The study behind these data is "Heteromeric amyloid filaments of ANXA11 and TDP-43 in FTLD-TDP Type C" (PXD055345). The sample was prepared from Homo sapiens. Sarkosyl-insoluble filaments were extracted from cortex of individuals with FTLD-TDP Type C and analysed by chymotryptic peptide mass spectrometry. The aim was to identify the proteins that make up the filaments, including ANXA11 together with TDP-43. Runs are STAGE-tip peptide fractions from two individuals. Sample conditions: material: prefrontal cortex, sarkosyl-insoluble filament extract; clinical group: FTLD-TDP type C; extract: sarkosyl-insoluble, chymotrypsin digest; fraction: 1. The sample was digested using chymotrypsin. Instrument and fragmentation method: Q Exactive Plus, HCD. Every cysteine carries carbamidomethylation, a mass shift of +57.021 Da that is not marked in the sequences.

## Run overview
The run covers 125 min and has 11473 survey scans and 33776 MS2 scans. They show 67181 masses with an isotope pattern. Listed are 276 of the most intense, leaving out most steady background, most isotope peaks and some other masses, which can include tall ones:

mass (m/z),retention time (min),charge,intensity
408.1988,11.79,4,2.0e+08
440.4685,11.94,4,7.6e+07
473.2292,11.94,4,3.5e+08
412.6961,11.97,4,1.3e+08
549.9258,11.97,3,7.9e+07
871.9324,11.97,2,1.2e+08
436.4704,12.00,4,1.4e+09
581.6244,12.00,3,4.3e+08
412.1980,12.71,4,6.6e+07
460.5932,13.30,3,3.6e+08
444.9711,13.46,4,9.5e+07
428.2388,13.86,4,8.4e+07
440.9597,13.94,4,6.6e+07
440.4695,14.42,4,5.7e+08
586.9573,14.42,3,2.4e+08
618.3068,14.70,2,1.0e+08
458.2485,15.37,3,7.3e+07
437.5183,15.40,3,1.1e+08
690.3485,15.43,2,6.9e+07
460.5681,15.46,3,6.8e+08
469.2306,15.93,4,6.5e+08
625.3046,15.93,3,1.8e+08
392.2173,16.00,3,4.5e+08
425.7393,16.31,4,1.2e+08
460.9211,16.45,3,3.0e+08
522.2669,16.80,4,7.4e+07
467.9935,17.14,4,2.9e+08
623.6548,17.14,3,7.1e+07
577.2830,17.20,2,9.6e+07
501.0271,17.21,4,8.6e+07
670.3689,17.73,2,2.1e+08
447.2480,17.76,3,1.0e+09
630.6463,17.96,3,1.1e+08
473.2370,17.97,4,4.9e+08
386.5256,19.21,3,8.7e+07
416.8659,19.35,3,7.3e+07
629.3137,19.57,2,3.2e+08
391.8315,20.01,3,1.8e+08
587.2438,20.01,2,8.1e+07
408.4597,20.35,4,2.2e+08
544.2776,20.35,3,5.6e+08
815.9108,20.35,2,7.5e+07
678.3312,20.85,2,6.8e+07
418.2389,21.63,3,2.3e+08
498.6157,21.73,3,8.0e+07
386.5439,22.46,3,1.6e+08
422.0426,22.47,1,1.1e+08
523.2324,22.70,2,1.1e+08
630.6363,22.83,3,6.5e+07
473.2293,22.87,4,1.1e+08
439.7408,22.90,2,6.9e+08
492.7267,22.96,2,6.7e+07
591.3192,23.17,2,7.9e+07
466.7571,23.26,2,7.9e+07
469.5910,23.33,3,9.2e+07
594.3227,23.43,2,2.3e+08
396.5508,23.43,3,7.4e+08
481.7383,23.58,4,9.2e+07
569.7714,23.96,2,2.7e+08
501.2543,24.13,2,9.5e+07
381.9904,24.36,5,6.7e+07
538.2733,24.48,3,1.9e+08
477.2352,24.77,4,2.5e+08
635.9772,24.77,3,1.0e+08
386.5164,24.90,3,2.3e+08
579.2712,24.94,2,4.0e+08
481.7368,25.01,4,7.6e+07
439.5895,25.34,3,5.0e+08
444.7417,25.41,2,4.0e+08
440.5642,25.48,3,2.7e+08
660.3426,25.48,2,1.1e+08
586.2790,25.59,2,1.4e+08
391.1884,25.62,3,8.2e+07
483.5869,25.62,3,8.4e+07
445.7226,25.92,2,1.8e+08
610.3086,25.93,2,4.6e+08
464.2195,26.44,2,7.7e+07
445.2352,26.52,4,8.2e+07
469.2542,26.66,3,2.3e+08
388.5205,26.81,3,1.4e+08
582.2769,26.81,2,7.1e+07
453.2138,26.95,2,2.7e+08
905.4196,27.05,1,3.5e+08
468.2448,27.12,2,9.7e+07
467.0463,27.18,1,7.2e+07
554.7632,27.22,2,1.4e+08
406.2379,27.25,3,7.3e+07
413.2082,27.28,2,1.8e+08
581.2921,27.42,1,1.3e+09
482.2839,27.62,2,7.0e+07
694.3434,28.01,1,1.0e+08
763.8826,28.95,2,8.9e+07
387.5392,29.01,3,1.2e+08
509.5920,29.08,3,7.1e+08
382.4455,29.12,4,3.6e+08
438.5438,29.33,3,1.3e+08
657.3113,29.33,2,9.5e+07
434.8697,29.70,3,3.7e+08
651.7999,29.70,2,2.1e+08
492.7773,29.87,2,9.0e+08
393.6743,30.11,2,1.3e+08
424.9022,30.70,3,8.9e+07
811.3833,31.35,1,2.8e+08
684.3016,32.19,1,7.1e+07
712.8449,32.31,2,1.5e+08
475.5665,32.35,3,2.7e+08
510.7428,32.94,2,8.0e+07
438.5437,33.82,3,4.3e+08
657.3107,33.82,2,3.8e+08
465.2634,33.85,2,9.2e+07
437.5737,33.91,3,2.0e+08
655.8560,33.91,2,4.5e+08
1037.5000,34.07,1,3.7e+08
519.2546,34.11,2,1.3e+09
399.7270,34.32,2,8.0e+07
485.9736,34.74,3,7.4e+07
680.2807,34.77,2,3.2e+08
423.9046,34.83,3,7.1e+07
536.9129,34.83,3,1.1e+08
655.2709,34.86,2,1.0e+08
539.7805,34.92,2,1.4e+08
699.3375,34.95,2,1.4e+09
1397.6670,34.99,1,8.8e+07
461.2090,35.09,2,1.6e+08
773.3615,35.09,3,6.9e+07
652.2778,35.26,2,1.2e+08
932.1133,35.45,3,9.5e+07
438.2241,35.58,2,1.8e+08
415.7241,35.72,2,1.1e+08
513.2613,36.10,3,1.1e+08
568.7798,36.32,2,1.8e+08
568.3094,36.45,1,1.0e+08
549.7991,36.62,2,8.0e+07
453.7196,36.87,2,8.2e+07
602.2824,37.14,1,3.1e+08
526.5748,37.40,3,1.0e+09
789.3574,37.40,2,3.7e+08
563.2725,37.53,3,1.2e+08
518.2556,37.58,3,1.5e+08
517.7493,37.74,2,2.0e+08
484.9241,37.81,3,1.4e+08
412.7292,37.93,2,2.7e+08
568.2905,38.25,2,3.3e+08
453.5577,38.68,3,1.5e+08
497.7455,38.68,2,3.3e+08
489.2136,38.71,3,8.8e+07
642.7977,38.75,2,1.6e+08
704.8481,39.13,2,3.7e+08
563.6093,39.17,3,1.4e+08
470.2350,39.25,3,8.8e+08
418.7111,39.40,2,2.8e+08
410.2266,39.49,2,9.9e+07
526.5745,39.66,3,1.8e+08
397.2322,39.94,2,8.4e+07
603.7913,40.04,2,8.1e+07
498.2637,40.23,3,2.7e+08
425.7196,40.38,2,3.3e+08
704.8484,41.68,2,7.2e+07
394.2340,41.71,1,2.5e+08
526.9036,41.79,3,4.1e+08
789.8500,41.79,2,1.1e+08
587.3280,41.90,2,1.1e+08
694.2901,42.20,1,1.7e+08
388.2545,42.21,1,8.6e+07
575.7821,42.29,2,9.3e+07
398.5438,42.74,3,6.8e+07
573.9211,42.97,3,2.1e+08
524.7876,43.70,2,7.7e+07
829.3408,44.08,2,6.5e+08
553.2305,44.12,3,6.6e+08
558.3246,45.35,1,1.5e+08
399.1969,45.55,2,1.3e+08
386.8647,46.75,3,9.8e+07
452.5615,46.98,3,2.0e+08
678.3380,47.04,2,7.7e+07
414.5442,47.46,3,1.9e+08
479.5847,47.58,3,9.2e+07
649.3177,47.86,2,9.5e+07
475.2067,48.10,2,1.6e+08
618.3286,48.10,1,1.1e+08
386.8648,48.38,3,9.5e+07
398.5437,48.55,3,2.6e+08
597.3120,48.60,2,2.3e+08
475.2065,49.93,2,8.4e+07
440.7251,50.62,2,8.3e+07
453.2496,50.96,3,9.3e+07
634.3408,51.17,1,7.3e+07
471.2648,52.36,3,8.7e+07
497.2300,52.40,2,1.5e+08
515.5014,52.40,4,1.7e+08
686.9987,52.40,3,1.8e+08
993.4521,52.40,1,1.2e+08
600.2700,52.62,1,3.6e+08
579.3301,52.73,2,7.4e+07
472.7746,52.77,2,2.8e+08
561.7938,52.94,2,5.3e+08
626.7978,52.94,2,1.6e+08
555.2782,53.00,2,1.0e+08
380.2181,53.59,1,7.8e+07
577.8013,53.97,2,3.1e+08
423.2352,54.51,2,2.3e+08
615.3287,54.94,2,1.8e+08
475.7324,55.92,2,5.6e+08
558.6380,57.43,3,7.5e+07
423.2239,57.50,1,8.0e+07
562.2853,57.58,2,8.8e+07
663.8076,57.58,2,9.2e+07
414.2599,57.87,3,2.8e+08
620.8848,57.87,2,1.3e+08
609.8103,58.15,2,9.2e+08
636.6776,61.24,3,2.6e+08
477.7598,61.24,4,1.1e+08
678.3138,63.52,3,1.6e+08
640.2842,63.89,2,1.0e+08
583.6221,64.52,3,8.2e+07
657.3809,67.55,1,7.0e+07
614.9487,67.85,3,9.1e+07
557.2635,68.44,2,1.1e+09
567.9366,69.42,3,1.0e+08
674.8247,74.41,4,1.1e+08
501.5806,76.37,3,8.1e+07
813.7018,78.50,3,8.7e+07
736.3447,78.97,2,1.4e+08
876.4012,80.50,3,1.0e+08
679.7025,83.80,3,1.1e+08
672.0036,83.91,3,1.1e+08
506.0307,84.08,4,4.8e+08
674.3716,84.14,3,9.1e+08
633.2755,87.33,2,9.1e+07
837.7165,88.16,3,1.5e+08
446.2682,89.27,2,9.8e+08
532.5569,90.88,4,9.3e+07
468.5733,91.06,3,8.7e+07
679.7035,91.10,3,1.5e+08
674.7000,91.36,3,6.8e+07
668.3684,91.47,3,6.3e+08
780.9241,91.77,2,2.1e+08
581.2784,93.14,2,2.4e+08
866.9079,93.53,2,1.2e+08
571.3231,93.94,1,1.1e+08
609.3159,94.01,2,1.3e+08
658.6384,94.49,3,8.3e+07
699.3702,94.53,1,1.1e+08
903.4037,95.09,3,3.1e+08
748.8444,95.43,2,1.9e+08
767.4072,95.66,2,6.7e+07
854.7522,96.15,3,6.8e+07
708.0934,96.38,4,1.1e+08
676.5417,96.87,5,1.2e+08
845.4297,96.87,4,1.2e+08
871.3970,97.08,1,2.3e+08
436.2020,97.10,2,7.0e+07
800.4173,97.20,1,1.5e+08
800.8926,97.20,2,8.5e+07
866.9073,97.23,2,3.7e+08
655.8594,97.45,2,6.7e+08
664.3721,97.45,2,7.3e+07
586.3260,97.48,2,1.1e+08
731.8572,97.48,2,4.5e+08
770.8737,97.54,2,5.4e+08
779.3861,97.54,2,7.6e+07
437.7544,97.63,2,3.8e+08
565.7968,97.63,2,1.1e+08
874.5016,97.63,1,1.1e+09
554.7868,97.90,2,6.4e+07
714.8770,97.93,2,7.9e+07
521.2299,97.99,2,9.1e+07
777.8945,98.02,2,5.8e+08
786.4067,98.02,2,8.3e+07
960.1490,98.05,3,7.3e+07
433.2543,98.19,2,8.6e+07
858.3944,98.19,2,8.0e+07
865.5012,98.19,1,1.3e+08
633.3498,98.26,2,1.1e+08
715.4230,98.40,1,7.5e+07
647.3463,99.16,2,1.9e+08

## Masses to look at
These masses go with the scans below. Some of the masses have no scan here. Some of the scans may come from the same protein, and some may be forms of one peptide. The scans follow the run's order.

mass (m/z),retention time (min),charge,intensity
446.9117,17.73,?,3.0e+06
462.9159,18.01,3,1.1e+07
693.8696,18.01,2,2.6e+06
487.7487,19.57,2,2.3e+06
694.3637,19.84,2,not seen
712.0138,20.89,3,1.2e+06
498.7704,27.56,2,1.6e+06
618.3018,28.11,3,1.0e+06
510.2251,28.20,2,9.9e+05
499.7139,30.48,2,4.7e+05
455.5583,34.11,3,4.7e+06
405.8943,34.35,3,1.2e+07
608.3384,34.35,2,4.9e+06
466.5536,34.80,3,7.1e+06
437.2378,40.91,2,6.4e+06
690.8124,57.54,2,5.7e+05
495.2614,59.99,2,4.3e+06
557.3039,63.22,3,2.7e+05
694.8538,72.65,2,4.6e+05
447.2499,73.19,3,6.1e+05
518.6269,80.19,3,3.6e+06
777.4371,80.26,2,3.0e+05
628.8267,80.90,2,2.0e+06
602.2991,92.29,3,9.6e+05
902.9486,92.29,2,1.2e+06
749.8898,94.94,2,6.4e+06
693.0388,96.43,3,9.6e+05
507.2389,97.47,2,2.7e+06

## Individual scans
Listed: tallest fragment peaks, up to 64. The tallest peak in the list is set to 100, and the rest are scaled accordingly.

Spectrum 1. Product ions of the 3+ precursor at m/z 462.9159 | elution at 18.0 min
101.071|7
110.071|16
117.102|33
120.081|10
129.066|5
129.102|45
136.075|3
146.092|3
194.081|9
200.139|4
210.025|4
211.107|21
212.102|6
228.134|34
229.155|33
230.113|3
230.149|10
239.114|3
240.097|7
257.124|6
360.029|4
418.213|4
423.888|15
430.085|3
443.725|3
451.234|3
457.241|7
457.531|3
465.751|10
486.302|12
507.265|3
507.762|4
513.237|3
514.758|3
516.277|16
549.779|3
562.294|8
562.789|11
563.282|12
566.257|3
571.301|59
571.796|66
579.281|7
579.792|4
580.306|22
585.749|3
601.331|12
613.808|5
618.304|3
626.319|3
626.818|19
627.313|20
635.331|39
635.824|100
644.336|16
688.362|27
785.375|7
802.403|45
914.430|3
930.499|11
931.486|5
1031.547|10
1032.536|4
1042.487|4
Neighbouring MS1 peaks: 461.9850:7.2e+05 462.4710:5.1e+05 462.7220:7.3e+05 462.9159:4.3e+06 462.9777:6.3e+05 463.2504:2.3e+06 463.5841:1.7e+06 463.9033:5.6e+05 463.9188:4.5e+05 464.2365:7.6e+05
Ions assigned: 635.824 -> y11-NH3++; 571.796 -> y10-NH3++; 571.301 -> y10-H2O++; 802.403 -> y7; 635.331 -> y11-H2O++; 228.134 -> b2; 229.155 -> y2; 688.362 -> y6; 580.306 -> y10++; 211.107 -> b2-NH3; 644.336 -> y11++; 516.277 -> y9++; 486.302 -> y4; 601.331 -> y5; 930.499 -> y8; 465.751 -> y8++; 230.149 -> int. TK; 1031.547 -> y9; 101.071 -> imm. Q; 457.241 -> b4; 785.375 -> y7-NH3; 212.102 -> int. QT-H2O; 257.124 -> int. QQ; 579.792 -> b10++; 507.762 -> y9-NH3++; 200.139 -> a2; 230.113 -> int. QT
Possible peptides: {"VQQTKNSDRTPL": "99%"}
Source protein: Vesicle-fusing ATPase (NSF, P46459)

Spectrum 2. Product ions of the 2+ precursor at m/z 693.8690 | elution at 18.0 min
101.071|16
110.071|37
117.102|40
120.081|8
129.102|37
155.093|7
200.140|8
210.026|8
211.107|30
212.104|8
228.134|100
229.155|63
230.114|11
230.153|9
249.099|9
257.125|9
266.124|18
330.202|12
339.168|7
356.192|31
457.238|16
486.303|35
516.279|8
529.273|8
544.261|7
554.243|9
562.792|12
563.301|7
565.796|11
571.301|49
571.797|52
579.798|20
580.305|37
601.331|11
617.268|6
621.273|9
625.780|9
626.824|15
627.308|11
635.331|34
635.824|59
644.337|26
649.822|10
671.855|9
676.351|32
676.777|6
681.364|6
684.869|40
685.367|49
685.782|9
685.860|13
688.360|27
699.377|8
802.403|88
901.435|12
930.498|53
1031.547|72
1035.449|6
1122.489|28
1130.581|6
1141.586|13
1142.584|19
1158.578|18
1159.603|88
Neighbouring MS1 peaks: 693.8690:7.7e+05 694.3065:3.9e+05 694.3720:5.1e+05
Same neutral mass as scan 1, at another charge and at about the same time. Shared peaks include scan 1's y5, y6, y7, y8, y9, y9++, y10++ and y11++.
Ions assigned: 228.134 -> b2; 802.403 -> y7; 1159.603 -> y10; 1031.547 -> y9; 229.155 -> y2; 635.824 -> y11-NH3++; 930.498 -> y8; 571.797 -> y10-NH3++; 571.301 -> y10-H2O++; 685.367 -> precursor-H2O++ isotope; 684.869 -> precursor-H2O++; 580.305 -> y10++; 486.303 -> y4; 635.331 -> y11-H2O++; 356.192 -> b3; 211.107 -> b2-NH3; 688.360 -> y6; 644.337 -> y11++; 579.798 -> b10++; 1142.584 -> y10-NH3; 1158.578 -> b10; 101.071 -> imm. Q; 457.238 -> b4; 1141.586 -> y10-H2O; 901.435 -> b8; 330.202 -> y3; 230.114 -> int. QT; 601.331 -> y5; 257.125 -> int. QQ; 699.377 -> b6; 200.140 -> a2; 212.104 -> int. QT-H2O; 529.273 -> b9++; 516.279 -> y9++; 339.168 -> b3-NH3; 681.364 -> b6-H2O
Possible peptides: {"VQQTKNSDRTPL": "99%"}
Source protein: Vesicle-fusing ATPase (NSF, P46459)

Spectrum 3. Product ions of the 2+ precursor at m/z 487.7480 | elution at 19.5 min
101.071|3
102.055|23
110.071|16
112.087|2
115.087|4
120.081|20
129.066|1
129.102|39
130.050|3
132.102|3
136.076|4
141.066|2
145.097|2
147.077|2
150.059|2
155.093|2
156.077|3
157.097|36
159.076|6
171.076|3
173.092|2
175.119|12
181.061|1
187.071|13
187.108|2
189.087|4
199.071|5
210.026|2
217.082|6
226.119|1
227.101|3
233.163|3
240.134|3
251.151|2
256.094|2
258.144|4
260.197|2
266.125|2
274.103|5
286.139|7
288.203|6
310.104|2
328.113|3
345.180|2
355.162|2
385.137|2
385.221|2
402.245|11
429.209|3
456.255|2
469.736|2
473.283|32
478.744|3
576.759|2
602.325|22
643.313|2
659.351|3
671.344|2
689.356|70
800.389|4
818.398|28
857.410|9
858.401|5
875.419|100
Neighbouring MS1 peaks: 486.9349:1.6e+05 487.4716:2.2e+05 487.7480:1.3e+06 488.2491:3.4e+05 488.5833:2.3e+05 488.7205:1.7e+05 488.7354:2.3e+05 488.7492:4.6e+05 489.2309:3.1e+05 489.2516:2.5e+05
Ions assigned: 875.419 -> y8; 689.356 -> y6; 129.102 -> a2; 157.097 -> b2; 473.283 -> y4; 818.398 -> y7; 102.055 -> imm. E; 602.325 -> y5; 187.071 -> int. GE; 175.119 -> y1; 402.245 -> y3; 857.410 -> y8-H2O; 286.139 -> b3; 288.203 -> y2; 217.082 -> int. ES; 159.076 -> int. GE-CO; 199.071 -> int. ES-H2O; 858.401 -> y8-NH3; 274.103 -> int. GES; 258.144 -> a3; 189.087 -> int. ES-CO; 429.209 -> y8-H2O++; 478.744 -> precursor-H2O++; 385.221 -> y3-NH3; 256.094 -> int. GES-H2O; 671.344 -> y6-H2O; 345.180 -> y6++; 456.255 -> y4-NH3; 112.087 -> imm. R-NH3; 355.162 -> b4-H2O
Possible peptides: {"VGESEANIR": "99%"}
Source protein: Vesicle-fusing ATPase (NSF, P46459)

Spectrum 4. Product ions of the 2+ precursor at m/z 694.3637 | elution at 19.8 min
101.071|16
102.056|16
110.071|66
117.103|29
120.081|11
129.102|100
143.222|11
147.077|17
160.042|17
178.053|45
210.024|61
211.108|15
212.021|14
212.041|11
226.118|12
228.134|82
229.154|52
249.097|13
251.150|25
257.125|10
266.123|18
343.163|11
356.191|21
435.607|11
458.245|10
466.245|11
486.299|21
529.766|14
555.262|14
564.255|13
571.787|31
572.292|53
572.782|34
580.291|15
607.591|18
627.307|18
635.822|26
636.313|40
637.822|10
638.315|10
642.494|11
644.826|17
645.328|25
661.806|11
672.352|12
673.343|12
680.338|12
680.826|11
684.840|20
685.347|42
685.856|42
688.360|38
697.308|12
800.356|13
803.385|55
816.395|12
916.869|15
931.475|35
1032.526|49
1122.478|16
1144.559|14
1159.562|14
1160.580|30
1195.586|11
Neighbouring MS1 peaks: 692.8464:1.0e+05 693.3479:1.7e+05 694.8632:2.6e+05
Relative to scan 1, the neutral mass is about 0.99 Da heavier. Recurring here: scan 1's b2, y2, y4 and y6. Moved by the same mass, divided by the ion's charge: that scan's b10++ to 580.291, y7 to 803.385, y8 to 931.475, y8++ to 466.245, y9 to 1032.526.
Ions assigned: 228.134 -> b2; 803.385 -> y7; 229.154 -> y2; 1032.526 -> y9; 685.347 -> precursor-H2O++; 636.313 -> y11-NH3++; 688.360 -> y6; 931.475 -> y8; 571.787 -> y10-H2O++; 1160.580 -> y10; 635.822 -> y11-H2O++; 645.328 -> y11++ isotope; 486.299 -> y4; 356.191 -> b3; 644.826 -> y11++; 101.071 -> imm. Q; 580.291 -> b10++; 211.108 -> b2-NH3; 529.766 -> b9++; 1159.562 -> b10; 466.245 -> y8++; 257.125 -> int. QQ
Possible peptides: {"VQQTKN(deam)SDRTPL": "99%"}
Source protein: Vesicle-fusing ATPase (NSF, P46459)

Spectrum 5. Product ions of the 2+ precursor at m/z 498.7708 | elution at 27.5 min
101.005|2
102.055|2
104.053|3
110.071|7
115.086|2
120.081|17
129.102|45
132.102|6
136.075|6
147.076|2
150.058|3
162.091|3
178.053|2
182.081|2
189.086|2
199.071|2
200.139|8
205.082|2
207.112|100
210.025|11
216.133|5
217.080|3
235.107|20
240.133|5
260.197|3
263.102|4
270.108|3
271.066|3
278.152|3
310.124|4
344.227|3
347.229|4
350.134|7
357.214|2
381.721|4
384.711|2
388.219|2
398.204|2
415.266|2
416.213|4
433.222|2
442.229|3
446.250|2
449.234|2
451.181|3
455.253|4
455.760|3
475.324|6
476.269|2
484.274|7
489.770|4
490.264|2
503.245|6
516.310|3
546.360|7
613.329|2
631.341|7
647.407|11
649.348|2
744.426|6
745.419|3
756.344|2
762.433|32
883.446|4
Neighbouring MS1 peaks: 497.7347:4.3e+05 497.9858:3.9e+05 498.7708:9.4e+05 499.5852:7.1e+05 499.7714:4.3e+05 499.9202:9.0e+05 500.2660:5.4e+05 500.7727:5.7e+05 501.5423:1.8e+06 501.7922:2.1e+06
Ions assigned: 207.112 -> a2; 762.433 -> y7; 235.107 -> b2; 120.081 -> imm. F; 647.407 -> y6; 200.139 -> int. AK; 546.360 -> y5; 350.134 -> b3; 132.102 -> y1; 475.324 -> y4; 744.426 -> y7-H2O; 216.133 -> int. KS; 455.253 -> y8++; 416.213 -> int. DTAK; 381.721 -> y7++; 347.229 -> y3; 489.770 -> precursor-H2O++; 263.102 -> int. FD; 344.227 -> int. KSK; 217.080 -> int. DT; 451.181 -> b4; 260.197 -> y2; 415.266 -> int. AKSK; 388.219 -> int. TAKS; 189.086 -> int. DT-CO; 446.250 -> y8-H2O++; 433.222 -> b8++; 199.071 -> int. DT-H2O
Possible peptides: {"SFDTAKSKL": "99%"}
Source protein: Non-selective voltage-gated ion channel VDAC3 (VDAC3, Q9Y277)

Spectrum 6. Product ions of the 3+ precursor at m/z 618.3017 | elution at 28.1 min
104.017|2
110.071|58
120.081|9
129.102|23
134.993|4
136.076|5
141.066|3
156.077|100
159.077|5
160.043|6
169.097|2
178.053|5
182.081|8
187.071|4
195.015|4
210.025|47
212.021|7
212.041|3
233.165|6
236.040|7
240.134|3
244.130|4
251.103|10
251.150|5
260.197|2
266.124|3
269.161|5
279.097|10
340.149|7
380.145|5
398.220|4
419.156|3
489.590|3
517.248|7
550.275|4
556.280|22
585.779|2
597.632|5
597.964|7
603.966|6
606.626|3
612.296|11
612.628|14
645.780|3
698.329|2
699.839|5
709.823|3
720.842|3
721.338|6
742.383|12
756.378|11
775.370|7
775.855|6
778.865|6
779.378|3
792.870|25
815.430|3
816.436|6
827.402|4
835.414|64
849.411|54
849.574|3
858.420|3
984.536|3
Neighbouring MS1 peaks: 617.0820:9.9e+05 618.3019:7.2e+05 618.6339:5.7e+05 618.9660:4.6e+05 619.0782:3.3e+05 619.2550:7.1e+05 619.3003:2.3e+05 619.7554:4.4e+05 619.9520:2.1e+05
Ions assigned: 156.077 -> y1; 110.071 -> imm. H; 849.411 -> b16++; 792.870 -> b15++; 556.280 -> y15+++; 612.628 -> precursor-NH3+++; 612.296 -> precursor-H2O+++; 159.077 -> a2; 251.150 -> y2-H2O; 269.161 -> y2; 187.071 -> b2; 720.842 -> b13++
Possible peptides: {"ADAEEEQRRLGANSGLH": "60%", "none of these": "40%"}
Source protein: Vesicle-fusing ATPase (NSF, P46459), if the peptide is right

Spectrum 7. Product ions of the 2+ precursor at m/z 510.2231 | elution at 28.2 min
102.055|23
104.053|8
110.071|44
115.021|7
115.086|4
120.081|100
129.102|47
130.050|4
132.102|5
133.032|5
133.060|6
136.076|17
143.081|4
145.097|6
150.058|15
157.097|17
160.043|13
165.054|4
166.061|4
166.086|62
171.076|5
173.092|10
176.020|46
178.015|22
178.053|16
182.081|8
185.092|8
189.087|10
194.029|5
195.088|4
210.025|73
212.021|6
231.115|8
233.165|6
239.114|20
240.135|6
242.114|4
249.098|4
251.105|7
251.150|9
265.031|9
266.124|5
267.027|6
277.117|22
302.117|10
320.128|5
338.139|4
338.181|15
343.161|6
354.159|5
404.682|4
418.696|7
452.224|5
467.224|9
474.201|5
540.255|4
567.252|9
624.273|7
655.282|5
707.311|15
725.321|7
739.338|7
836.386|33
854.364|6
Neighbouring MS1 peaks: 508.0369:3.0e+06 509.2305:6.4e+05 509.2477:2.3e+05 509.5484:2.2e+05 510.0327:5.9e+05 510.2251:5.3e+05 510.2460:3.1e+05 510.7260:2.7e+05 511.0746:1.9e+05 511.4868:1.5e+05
Ions assigned: 120.081 -> imm. F; 166.086 -> y1; 110.071 -> imm. H; 102.055 -> imm. E; 277.117 -> y2-H2O; 239.114 -> b2; 338.181 -> b3; 707.311 -> b7-H2O; 567.252 -> b5; 725.321 -> b7; 624.273 -> b6; 854.364 -> b8; 452.224 -> b4; 354.159 -> b7-H2O++
Possible peptides: {"THVNDGTEF": "99%"}
Source protein: Non-selective voltage-gated ion channel VDAC3 (VDAC3, Q9Y277)

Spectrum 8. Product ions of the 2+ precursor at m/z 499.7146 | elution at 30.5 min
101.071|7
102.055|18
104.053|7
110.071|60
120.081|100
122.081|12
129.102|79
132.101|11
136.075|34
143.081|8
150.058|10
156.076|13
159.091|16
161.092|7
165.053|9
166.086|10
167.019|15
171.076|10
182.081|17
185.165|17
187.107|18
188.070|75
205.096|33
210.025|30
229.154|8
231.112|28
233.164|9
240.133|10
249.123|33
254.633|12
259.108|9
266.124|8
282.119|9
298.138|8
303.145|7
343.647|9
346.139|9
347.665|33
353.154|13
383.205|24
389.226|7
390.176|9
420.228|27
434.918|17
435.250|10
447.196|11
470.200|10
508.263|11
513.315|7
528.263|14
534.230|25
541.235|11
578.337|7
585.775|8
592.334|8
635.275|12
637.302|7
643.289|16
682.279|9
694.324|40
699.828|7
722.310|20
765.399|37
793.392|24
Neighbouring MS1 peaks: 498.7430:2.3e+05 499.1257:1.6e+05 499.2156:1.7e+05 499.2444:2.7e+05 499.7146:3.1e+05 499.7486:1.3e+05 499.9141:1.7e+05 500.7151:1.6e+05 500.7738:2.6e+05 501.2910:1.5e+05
Ions assigned: 120.081 -> imm. F; 110.071 -> imm. H; 136.075 -> imm. Y; 249.123 -> a2; 534.230 -> y5; 722.310 -> y7; 102.055 -> a1; 182.081 -> y1; 353.154 -> int. SGHA; 635.275 -> y6; 447.196 -> y4; 259.108 -> b2-H2O; 282.119 -> int. SGH; 390.176 -> y3; 346.139 -> b3-H2O; 266.124 -> int. GHA
Possible peptides: {"EFSTSGHAY": "99%"}
Source protein: Non-selective voltage-gated ion channel VDAC3 (VDAC3, Q9Y277)

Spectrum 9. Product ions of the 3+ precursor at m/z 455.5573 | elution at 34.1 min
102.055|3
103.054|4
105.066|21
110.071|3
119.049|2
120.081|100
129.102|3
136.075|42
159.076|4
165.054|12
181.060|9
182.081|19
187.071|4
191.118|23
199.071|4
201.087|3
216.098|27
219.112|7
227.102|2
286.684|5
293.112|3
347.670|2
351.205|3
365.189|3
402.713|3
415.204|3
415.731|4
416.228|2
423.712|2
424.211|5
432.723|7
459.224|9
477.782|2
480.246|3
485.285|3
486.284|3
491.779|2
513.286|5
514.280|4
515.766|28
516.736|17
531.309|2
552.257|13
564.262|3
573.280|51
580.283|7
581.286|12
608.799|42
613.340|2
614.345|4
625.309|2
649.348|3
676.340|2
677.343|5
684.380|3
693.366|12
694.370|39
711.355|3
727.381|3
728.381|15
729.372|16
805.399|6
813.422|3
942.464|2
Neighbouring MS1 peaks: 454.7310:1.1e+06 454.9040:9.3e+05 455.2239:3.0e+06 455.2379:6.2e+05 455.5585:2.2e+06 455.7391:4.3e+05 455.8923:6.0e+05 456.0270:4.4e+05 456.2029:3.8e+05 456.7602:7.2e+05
Ions assigned: 120.081 -> imm. F; 573.280 -> y9++; 608.799 -> y10++; 515.766 -> y8++; 191.118 -> a2; 219.112 -> b2; 286.684 -> y4++; 187.071 -> int. AD; 415.731 -> y6++; 159.076 -> int. AD-CO; 102.055 -> imm. E; 351.205 -> y5++; 813.422 -> y6-NH3; 480.246 -> y7++; 201.087 -> int. AE; 684.380 -> y5-NH3; 942.464 -> y7-NH3
Possible peptides: {"FADAEEEQRRL picked at isotope +1": "99%"}
Source protein: Vesicle-fusing ATPase (NSF, P46459)

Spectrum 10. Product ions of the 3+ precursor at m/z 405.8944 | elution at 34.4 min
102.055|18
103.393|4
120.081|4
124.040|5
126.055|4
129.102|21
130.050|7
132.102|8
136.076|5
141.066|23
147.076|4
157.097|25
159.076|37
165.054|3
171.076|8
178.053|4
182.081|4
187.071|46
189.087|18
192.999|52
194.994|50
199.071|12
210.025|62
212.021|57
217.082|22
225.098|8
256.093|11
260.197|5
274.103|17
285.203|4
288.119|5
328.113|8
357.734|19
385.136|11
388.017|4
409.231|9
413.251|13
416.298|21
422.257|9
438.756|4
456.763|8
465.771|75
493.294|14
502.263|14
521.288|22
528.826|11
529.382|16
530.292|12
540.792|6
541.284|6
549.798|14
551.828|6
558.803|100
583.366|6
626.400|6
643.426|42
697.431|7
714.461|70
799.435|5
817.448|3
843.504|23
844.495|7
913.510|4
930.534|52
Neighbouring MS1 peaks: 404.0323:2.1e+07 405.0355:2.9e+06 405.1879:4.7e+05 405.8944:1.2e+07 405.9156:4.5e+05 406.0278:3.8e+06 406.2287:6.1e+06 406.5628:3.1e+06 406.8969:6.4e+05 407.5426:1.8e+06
Compared with scan 3, this peptide measures about 241.18 Da heavier. Shared peaks include scan 3's b2. Moved by the same mass: scan 3's y1 to 416.298 (y3 here), y2 to 529.382 (y4 here), y3 to 643.426 (y5 here), y4 to 714.461 (y6 here), y5 to 843.504 (y7 here).
Ions assigned: 558.803 -> y10++; 465.771 -> y8++; 714.461 -> y6; 930.534 -> y8; 187.071 -> int. GE; 643.426 -> y5; 159.076 -> int. GE-CO; 157.097 -> b2; 843.504 -> y7; 217.082 -> int. ES; 521.288 -> y9-H2O++; 129.102 -> a2; 416.298 -> y3; 357.734 -> y6++; 102.055 -> imm. E; 189.087 -> int. ES-CO; 274.103 -> int. GES; 529.382 -> y4; 549.798 -> y10-H2O++; 413.251 -> y7-H2O++; 530.292 -> y9++; 199.071 -> int. ES-H2O; 256.093 -> int. GES-H2O; 422.257 -> y7++; 132.102 -> y1; 456.763 -> y8-H2O++; 697.431 -> y6-NH3; 626.400 -> y5-NH3; 288.119 -> int. SEA; 260.197 -> y2; 285.203 -> int. RK; 913.510 -> y8-NH3
Possible peptides: {"VGESEANIRKL": "99%"}
Source protein: Vesicle-fusing ATPase (NSF, P46459)

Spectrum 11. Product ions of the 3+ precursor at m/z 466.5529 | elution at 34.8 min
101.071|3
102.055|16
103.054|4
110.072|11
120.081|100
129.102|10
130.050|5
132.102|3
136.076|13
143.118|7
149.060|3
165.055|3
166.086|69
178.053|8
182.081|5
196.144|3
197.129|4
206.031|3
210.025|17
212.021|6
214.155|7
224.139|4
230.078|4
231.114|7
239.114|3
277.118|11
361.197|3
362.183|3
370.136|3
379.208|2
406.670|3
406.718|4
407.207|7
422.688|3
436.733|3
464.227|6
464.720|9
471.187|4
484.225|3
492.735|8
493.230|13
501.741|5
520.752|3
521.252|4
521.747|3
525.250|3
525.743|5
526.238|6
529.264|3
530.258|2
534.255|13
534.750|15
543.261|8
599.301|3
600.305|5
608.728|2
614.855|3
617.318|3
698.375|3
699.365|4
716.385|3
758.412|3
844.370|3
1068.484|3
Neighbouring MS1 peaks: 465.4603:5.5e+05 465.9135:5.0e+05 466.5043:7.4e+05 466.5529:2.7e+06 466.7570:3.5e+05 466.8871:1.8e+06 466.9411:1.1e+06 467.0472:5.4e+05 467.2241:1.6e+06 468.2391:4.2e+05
Compared with scan 7, the neutral mass is about 378.21 Da heavier. The peaks in common include scan 7's y1. Shifted by that mass: scan 7's b2 to 617.318 (b5 here), b3 to 716.385 (b6 here).
Ions assigned: 120.081 -> imm. F; 166.086 -> y1; 102.055 -> imm. E; 493.230 -> b9-NH3++; 110.072 -> imm. H; 277.118 -> y2-H2O; 464.720 -> b8-NH3++; 492.735 -> b9-H2O++; 543.261 -> b10-H2O++; 407.207 -> b7-NH3++; 214.155 -> a2; 464.227 -> b8-H2O++; 501.741 -> b9++; 224.139 -> b2-H2O; 230.078 -> int. ND; 599.301 -> b5-H2O; 362.183 -> b3-NH3; 716.385 -> b6; 101.071 -> a1; 239.114 -> int. HT; 698.375 -> b6-H2O; 617.318 -> b5; 361.197 -> b3-H2O; 379.208 -> b3
Possible peptides: {"QLHTHVNDGTEF": "90%"}
Source protein: Non-selective voltage-gated ion channel VDAC3 (VDAC3, Q9Y277)

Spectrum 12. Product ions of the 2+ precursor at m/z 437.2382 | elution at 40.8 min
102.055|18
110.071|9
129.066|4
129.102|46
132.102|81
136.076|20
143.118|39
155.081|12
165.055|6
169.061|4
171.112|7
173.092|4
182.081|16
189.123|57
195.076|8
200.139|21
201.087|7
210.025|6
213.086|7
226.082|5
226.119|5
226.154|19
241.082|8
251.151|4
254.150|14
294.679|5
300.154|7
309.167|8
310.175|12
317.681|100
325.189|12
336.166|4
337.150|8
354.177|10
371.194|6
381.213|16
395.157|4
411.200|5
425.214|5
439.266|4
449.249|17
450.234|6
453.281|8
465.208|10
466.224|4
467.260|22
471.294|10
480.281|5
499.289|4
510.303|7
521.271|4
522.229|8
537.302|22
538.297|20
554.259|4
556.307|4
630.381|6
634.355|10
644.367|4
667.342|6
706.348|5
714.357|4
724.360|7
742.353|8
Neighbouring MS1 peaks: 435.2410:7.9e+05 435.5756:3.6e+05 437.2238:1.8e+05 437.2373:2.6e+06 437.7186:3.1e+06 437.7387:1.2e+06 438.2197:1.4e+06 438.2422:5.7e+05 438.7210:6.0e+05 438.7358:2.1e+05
Ions assigned: 132.102 -> y1; 189.123 -> y2; 467.260 -> b4-H2O; 538.297 -> b5-H2O; 102.055 -> a1; 354.177 -> b3-H2O; 171.112 -> y2-H2O; 300.154 -> y3-H2O; 724.360 -> b7-H2O; 630.381 -> y6; 371.194 -> y4-H2O; 667.342 -> b6-H2O; 226.082 -> b2-H2O; 556.307 -> b5
Possible peptides: {"ENKLAEGL": "95%"}
Source protein: Non-selective voltage-gated ion channel VDAC3 (VDAC3, Q9Y277)

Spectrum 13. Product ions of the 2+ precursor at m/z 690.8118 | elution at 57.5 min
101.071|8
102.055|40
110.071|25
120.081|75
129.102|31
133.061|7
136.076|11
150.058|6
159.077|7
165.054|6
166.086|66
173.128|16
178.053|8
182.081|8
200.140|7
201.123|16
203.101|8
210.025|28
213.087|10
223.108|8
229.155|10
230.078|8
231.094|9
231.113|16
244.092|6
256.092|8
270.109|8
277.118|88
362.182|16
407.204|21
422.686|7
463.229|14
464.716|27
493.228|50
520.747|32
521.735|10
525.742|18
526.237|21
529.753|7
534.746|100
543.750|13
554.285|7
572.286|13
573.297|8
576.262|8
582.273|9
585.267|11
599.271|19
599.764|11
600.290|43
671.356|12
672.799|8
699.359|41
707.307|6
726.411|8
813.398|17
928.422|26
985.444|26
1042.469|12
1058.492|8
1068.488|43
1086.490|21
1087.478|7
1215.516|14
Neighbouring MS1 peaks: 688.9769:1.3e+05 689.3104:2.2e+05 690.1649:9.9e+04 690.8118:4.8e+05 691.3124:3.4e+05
Compared with scan 11, the neutral mass is about 17.03 Da lighter. The peaks in common include that scan's y1. Moved by the same mass, divided by the ion's charge: scan 11's b3 to 362.182, b5 to 600.290, b6 to 699.359, b9++ to 493.228.
Ions assigned: 534.746 -> b10-H2O++; 277.118 -> y2-H2O; 120.081 -> imm. F; 166.086 -> y1; 493.228 -> b9++; 600.290 -> b5; 1068.488 -> b10-H2O; 699.359 -> b6; 102.055 -> imm. E; 464.716 -> b8++; 985.444 -> b9; 928.422 -> b8; 110.071 -> imm. H; 407.204 -> b7++; 1086.490 -> b10; 599.271 -> b11-H2O++; 813.398 -> b7; 362.182 -> b3; 463.229 -> b4; 543.750 -> b10++; 671.356 -> a6; 599.764 -> b11-NH3++; 582.273 -> b5-H2O; 1058.492 -> a10; 101.071 -> imm. Q; 230.078 -> int. ND; 159.077 -> int. GT
Possible peptides: {"(pyro)-QLHTHVNDGTEF": "99%"}
Source protein: Non-selective voltage-gated ion channel VDAC3 (VDAC3, Q9Y277)

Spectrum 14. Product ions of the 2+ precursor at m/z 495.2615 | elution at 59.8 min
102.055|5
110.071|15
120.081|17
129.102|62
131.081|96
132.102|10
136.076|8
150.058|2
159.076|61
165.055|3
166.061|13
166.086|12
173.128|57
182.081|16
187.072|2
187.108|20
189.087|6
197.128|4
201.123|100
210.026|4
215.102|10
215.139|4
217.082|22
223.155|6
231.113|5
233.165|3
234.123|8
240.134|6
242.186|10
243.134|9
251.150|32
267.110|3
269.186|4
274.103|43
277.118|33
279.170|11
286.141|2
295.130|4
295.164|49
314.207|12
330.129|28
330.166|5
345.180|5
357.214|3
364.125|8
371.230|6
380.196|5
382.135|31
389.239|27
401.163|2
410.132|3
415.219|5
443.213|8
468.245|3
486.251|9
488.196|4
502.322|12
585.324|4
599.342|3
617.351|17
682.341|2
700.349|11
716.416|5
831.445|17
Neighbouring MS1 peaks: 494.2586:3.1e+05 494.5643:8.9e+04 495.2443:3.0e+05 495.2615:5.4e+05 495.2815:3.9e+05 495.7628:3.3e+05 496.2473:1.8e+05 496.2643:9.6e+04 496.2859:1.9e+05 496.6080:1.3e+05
Ions assigned: 131.081 -> a2; 159.076 -> b2; 274.103 -> b3; 330.129 -> int. DVD; 389.239 -> y3; 617.351 -> y5; 831.445 -> y7; 502.322 -> y4; 132.102 -> y1; 243.134 -> y2-H2O; 486.251 -> precursor-H2O++; 443.213 -> int. DVDI; 371.230 -> y3-H2O; 716.416 -> y6; 102.055 -> imm. E; 488.196 -> b5; 357.214 -> int. DIK; 599.342 -> y5-H2O; 401.163 -> int. ADVD; 286.141 -> int. ADV
Possible peptides: {"SADVDIKEL": "99%"}
Source protein: Vesicle-fusing ATPase (NSF, P46459)

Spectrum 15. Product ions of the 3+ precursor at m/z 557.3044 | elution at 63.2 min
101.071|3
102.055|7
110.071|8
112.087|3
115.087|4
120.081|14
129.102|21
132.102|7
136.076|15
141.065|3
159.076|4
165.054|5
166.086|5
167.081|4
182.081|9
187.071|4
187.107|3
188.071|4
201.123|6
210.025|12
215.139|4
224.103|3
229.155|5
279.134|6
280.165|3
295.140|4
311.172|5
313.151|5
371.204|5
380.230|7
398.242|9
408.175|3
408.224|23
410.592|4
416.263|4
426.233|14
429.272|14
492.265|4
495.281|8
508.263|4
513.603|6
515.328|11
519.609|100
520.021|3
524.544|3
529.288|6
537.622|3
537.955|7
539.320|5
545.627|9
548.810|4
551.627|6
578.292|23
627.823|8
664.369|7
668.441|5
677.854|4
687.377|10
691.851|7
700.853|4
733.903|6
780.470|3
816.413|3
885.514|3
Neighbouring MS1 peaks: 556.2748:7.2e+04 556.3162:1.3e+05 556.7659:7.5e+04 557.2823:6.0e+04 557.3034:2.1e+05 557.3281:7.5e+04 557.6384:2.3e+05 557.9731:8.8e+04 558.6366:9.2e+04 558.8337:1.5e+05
Ions assigned: 578.292 -> b10++; 515.328 -> y4; 687.377 -> y6; 495.281 -> y12+++; 627.823 -> b11++; 102.055 -> imm. E; 132.102 -> y1; 664.369 -> y11++; 691.851 -> b12++; 733.903 -> y12-NH3++; 551.627 -> precursor-NH3+++; 371.204 -> b6++; 187.071 -> b2; 492.265 -> b8++; 159.076 -> a2; 416.263 -> y3; 816.413 -> y7; 101.071 -> imm. Q; 112.087 -> imm. R-NH3
Possible peptides: {"GERLERLEGDVQRL": "99%"}
Source protein: EMILIN-3 (EMILIN3, Q9NT22)

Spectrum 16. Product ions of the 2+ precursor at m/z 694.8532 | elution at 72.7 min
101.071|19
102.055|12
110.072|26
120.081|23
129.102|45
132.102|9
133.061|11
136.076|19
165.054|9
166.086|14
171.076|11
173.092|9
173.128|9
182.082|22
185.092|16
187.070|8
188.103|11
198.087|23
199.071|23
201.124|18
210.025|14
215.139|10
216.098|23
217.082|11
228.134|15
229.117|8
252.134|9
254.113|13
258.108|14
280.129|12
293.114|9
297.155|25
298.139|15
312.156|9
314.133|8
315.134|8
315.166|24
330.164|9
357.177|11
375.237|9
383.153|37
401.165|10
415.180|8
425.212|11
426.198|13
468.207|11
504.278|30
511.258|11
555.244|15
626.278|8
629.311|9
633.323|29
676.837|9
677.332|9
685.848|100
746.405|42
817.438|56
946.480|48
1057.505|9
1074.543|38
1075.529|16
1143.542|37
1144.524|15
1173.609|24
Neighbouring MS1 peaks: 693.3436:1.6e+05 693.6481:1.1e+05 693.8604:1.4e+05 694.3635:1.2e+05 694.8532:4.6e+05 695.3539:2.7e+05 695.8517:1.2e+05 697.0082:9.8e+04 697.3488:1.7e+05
Ions assigned: 685.848 -> precursor-H2O++; 817.438 -> y7; 946.480 -> y8; 746.405 -> y6; 1074.543 -> y9; 504.278 -> y4; 633.323 -> y5; 297.155 -> b3-H2O; 315.166 -> b3; 1173.609 -> y10; 198.087 -> b2-H2O; 216.098 -> b2; 199.071 -> b2-NH3; 101.071 -> a1; 201.124 -> y2-H2O; 298.139 -> b3-NH3; 555.244 -> b5-NH3; 228.134 -> int. VQ; 258.108 -> int. QE; 426.198 -> b4-NH3; 102.055 -> imm. E; 188.103 -> a2; 425.212 -> b4-H2O; 357.177 -> int. VQE; 629.311 -> b11++; 1057.505 -> y9-NH3; 375.237 -> y3; 132.102 -> y1; 626.278 -> b6-NH3
Possible peptides: {"QSVQEALEERSL": "99%"}
Source protein: Mitogen-activated protein kinase kinase kinase kinase 2 (MAP4K2, Q12851)

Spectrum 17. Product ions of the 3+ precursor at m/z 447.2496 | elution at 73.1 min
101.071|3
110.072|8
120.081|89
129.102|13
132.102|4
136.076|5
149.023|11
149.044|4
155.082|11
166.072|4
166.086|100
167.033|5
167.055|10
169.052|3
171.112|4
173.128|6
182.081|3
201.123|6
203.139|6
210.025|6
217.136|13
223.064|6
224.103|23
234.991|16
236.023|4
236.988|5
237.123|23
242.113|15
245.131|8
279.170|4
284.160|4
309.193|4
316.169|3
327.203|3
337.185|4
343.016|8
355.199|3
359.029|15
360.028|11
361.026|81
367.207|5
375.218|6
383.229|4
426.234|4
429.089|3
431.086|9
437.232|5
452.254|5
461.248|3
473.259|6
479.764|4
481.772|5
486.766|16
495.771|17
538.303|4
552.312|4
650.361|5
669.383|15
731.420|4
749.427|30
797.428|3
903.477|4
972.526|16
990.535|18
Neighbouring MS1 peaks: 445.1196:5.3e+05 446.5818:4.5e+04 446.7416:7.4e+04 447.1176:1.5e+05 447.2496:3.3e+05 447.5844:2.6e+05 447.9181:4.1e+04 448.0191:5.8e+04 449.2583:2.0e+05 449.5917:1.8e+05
Ions assigned: 166.086 -> y1; 120.081 -> imm. F; 749.427 -> b7; 224.103 -> int. PGS-H2O; 237.123 -> y2; 990.535 -> b10; 495.771 -> b10++; 972.526 -> b10-H2O; 486.766 -> b10-H2O++; 242.113 -> int. PGS; 155.082 -> int. PG; 110.072 -> imm. H; 375.218 -> b7++; 201.123 -> int. SI; 173.128 -> int. SI-CO; 650.361 -> b6; 452.254 -> b9++; 367.207 -> b3; 284.160 -> int. PSV; 383.229 -> int. PSVV; 731.420 -> b7-H2O; 552.312 -> b11++; 426.234 -> int. PGSIA; 355.199 -> int. PGSI
Possible peptides: {"KTHPSVVPGSIAF": "99%"}
Source protein: Vesicle-fusing ATPase (NSF, P46459)

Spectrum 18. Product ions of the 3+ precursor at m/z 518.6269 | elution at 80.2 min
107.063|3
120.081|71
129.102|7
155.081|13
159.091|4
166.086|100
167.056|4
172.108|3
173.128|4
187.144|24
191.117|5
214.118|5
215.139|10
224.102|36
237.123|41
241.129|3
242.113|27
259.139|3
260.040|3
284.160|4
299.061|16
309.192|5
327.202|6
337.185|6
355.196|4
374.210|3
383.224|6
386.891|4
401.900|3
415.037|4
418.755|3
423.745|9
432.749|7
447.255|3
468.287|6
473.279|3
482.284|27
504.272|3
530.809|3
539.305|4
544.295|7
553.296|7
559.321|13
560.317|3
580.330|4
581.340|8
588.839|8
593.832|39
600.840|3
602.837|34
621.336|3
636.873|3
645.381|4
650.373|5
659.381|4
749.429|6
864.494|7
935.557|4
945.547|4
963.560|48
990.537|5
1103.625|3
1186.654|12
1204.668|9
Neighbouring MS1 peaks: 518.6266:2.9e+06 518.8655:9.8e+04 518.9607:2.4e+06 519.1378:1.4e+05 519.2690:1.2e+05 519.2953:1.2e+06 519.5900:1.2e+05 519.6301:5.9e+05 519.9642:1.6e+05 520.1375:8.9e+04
Relative to scan 17, this peptide measures about 214.13 Da heavier. Shared peaks include that scan's y1 and y2. Moved by the same mass, divided by the ion's charge: scan 17's b3 to 581.340 (b5 here), b6 to 864.494 (b8 here), b7 to 963.560 (b9 here), b7++ to 482.284 (b9++ here), b9++ to 559.321 (b11++ here).
Ions assigned: 166.086 -> y1; 120.081 -> imm. F; 963.560 -> b9; 237.123 -> y2; 593.832 -> b12-H2O++; 224.102 -> int. PGS-H2O; 602.837 -> b12++; 482.284 -> b9++; 242.113 -> int. PGS; 187.144 -> a2; 155.081 -> int. PG; 559.321 -> b11++; 1186.654 -> b12-H2O; 215.139 -> b2; 423.745 -> b8-H2O++; 1204.668 -> b12; 581.340 -> b5; 432.749 -> b8++; 864.494 -> b8; 650.373 -> b13-H2O++; 284.160 -> int. PSV; 945.547 -> b9-H2O; 659.381 -> b13++; 355.196 -> int. PGSI; 374.210 -> b7-H2O++; 473.279 -> b9-H2O++; 530.809 -> b10++
Possible peptides: {"TLKTHPSVVPGSIAF": "99%"}
Source protein: Vesicle-fusing ATPase (NSF, P46459)

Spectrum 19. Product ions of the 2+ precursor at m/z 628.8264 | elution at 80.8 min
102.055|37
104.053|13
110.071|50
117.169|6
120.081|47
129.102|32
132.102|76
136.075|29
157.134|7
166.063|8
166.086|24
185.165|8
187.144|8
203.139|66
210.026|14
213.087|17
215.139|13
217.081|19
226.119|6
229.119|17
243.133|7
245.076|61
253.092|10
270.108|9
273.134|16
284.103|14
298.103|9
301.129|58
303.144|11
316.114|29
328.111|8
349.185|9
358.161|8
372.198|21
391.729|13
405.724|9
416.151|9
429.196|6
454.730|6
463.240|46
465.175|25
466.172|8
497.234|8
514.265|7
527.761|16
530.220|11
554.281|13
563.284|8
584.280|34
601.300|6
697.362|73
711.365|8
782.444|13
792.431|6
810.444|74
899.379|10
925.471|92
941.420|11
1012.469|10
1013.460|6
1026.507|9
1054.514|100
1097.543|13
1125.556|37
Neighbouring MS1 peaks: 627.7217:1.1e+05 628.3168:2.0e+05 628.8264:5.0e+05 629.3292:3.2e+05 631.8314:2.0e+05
Ions assigned: 1054.514 -> b9; 925.471 -> b8; 132.102 -> y1; 810.444 -> b7; 697.362 -> b6; 203.139 -> y2; 245.076 -> int. DE; 463.240 -> b8++; 1125.556 -> b10; 102.055 -> imm. E; 584.280 -> b5; 316.114 -> int. DEA; 372.198 -> b3; 217.081 -> int. DE-CO; 213.087 -> int. PD; 229.119 -> int. DL; 527.761 -> b9++; 554.281 -> int. PDLID; 405.724 -> b7++; 298.103 -> int. DEA-H2O; 349.185 -> b6++; 358.161 -> int. IDE; 563.284 -> b10++; 454.730 -> b8-NH3++; 792.431 -> b7-H2O; 429.196 -> y4-H2O
Possible peptides: {"TNRPDLIDEAL": "99%"}
Source protein: Vesicle-fusing ATPase (NSF, P46459)

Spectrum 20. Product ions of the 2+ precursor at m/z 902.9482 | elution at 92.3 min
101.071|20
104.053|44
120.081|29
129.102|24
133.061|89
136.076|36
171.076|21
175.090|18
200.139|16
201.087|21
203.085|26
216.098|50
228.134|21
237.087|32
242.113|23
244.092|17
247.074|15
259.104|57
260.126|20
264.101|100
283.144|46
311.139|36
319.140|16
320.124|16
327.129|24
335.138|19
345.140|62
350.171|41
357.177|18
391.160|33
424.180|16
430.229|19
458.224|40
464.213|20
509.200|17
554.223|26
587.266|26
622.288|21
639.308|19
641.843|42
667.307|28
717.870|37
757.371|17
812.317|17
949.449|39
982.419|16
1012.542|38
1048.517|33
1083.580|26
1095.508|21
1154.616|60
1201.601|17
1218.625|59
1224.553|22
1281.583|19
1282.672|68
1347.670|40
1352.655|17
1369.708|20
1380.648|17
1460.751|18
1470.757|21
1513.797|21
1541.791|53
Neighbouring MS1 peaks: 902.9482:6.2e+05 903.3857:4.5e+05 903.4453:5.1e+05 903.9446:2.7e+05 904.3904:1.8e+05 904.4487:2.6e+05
Ions assigned: 264.101 -> y2; 133.061 -> y1; 1282.672 -> b13; 345.140 -> b4; 1154.616 -> b12; 1218.625 -> y12; 1541.791 -> b16; 216.098 -> b3; 104.053 -> imm. M; 641.843 -> b13++; 1347.670 -> y13; 458.224 -> b5; 949.449 -> y9; 1012.542 -> b10; 1048.517 -> y10; 587.266 -> b6; 1083.580 -> b11; 203.085 -> int. AM; 327.129 -> b4-H2O; 242.113 -> int. STA-H2O; 201.087 -> int. AE; 1513.797 -> a16; 1470.757 -> b15; 260.126 -> int. STA; 1369.708 -> b14; 101.071 -> imm. Q; 430.229 -> a5; 335.138 -> y3; 1460.751 -> y14; 175.090 -> int. AM-CO; 757.371 -> b8; 1201.601 -> y12-NH3; 247.074 -> y2-NH3
Possible peptides: {"SGAELEGLVRAAQSTAMN": "99%"}
Source protein: Vesicle-fusing ATPase (NSF, P46459)

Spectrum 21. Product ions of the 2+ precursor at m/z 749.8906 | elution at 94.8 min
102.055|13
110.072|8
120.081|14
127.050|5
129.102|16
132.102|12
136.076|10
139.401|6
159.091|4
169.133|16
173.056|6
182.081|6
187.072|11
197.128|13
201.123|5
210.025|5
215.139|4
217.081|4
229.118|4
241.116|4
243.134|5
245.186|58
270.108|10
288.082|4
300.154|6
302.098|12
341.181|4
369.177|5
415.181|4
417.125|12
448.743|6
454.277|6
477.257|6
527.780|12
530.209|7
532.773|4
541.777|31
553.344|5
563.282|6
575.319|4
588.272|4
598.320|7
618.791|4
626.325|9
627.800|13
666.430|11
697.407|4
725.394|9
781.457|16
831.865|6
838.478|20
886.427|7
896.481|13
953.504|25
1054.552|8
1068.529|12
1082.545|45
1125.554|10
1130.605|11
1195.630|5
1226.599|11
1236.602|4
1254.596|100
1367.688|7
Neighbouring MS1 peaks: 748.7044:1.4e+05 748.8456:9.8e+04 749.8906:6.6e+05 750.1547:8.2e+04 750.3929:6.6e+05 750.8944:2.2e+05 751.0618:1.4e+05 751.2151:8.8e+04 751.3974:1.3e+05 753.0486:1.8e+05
Ions assigned: 1254.596 -> b12; 245.186 -> y2; 953.504 -> b9; 838.478 -> b8; 169.133 -> int. PV-CO; 102.055 -> imm. E; 197.128 -> int. PV; 627.800 -> b12++; 1068.529 -> b10; 417.125 -> int. DDGE; 132.102 -> y1; 302.098 -> int. DGE; 666.430 -> int. PVTRVL; 187.072 -> int. GE; 1130.605 -> y10; 1226.599 -> a12; 1125.554 -> b11; 270.108 -> b3; 725.394 -> b7; 626.325 -> b6; 1367.688 -> b13; 173.056 -> b2; 300.154 -> int. GEL; 477.257 -> b9++; 454.277 -> int. PVTR; 563.282 -> b11++; 201.123 -> int. VT; 243.134 -> int. EL; 553.344 -> int. PVTRV; 369.177 -> b4; 215.139 -> int. EL-CO; 288.082 -> int. DDG; 618.791 -> b12-H2O++; 341.181 -> a4; 229.118 -> int. LD; 415.181 -> int. DGEL
Possible peptides: {"GDPVTRVLDDGELL": "99%"}
Source protein: Vesicle-fusing ATPase (NSF, P46459)

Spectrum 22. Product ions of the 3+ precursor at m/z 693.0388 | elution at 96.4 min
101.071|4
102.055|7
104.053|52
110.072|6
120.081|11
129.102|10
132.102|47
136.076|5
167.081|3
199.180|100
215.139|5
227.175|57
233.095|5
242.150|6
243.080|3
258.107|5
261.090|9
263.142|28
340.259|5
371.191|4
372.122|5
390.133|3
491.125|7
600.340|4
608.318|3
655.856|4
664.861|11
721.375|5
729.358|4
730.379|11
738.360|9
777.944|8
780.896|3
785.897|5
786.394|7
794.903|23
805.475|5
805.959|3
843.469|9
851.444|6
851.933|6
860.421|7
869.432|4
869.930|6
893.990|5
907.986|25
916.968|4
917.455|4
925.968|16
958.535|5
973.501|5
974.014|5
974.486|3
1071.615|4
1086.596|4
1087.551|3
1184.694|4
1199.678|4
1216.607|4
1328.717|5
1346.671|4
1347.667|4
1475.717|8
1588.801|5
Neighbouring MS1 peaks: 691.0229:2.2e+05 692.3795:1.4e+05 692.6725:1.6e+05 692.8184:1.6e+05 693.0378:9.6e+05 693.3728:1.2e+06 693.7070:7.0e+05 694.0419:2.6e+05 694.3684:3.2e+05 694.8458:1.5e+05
Ions assigned: 199.180 -> a2; 227.175 -> b2; 104.053 -> imm. M; 132.102 -> y1; 263.142 -> y2; 907.986 -> b16++; 925.968 -> y16++; 261.090 -> int. EM; 843.469 -> b15++; 777.944 -> b14++; 860.421 -> y15-H2O++; 102.055 -> imm. E; 242.150 -> int. LQ; 869.930 -> y15++ isotope; 233.095 -> int. EM-CO; 973.501 -> b17++; 258.107 -> int. QE; 372.122 -> int. EME-H2O; 340.259 -> b3; 916.968 -> y16-H2O++; 917.455 -> y16-NH3++; 869.432 -> y15++; 371.191 -> int. LQE; 101.071 -> imm. Q; 1184.694 -> b11; 243.080 -> int. EM-H2O; 390.133 -> int. EME
Possible peptides: {"LIIGTTSRKDVLQEMEML": "90%"}
Source protein: Vesicle-fusing ATPase (NSF, P46459)

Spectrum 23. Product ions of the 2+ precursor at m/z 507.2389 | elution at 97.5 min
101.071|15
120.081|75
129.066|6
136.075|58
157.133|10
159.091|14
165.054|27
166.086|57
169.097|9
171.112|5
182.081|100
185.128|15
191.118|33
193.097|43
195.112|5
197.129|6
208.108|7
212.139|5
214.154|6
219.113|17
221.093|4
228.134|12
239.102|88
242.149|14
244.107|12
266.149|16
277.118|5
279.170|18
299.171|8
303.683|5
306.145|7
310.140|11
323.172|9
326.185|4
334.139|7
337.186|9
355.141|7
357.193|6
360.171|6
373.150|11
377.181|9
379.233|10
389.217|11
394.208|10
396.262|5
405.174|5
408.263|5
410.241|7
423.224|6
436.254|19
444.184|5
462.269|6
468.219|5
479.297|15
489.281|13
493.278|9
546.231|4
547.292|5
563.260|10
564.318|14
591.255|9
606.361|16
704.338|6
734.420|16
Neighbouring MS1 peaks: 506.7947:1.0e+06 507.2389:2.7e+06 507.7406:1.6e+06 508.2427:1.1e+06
Ions assigned: 182.081 -> y1; 239.102 -> y2; 120.081 -> imm. F; 136.075 -> imm. Y; 191.118 -> a2; 219.113 -> b2; 185.128 -> int. LA; 101.071 -> int. AG-CO; 159.091 -> imm. W; 242.149 -> int. LAG; 244.107 -> int. GW; 373.150 -> int. EGW; 310.140 -> y3; 563.260 -> a5; 157.133 -> int. LA-CO; 377.181 -> a4; 591.255 -> b5; 334.139 -> int. FEG; 355.141 -> int. EGW-H2O; 129.066 -> int. AG; 357.193 -> int. GWL; 704.338 -> b6; 423.224 -> y4; 277.118 -> int. FE; 405.174 -> b4; 221.093 -> y2-H2O
Possible peptides: {"AFEGWLAGY": "99%"}
Source protein: Non-selective voltage-gated ion channel VDAC3 (VDAC3, Q9Y277)

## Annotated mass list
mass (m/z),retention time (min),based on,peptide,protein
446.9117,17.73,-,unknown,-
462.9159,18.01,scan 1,VQQTKNSDRTPL,NSF
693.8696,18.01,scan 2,VQQTKNSDRTPL,NSF
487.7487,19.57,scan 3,VGESEANIR,NSF
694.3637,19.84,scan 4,VQQTKN(deam)SDRTPL,NSF
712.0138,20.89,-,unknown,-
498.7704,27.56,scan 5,SFDTAKSKL,VDAC3
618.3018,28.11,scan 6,ADAEEEQRRLGANSGLH (uncertain),"NSF, if the peptide is right"
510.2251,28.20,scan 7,THVNDGTEF,VDAC3
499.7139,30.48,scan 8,EFSTSGHAY,VDAC3
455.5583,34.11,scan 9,FADAEEEQRRL picked at isotope +1,NSF
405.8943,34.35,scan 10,VGESEANIRKL,NSF
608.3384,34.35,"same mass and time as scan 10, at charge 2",VGESEANIRKL,NSF
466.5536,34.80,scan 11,QLHTHVNDGTEF,VDAC3
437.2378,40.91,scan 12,ENKLAEGL,VDAC3
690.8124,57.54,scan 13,(pyro)-QLHTHVNDGTEF,VDAC3
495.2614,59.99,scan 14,SADVDIKEL,NSF
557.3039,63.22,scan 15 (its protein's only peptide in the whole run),GERLERLEGDVQRL,EMILIN3 (rests on one peptide)
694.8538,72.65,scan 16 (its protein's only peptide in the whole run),QSVQEALEERSL,MAP4K2 (rests on one peptide)
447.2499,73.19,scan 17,KTHPSVVPGSIAF,NSF
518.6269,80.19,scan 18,TLKTHPSVVPGSIAF,NSF
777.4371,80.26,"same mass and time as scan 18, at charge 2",TLKTHPSVVPGSIAF,NSF
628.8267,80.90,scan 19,TNRPDLIDEAL,NSF
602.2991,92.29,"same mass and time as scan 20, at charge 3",SGAELEGLVRAAQSTAMN,NSF
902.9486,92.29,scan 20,SGAELEGLVRAAQSTAMN,NSF
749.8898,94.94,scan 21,GDPVTRVLDDGELL,NSF
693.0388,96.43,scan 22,LIIGTTSRKDVLQEMEML,NSF
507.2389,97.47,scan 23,AFEGWLAGY,VDAC3

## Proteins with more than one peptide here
- Scans 1, 2, 3, 4, 9, 10, 14, 17, 18, 19, 20, 21 and 22: 11 peptides of Vesicle-fusing ATPase (NSF, P46459). These scans cover residues 48-62, 295-316, 373-383, 421-429, 437-454, 511-536 and 641-658 of its 744 residues. Scan 6 may belong here too.
- Scans 5, 7, 8, 11, 12, 13 and 23: 6 peptides of Non-selective voltage-gated ion channel VDAC3 (VDAC3, Q9Y277). These scans cover residues 40-48, 88-95, 145-153, 156-164 and 179-190 of its 283 residues.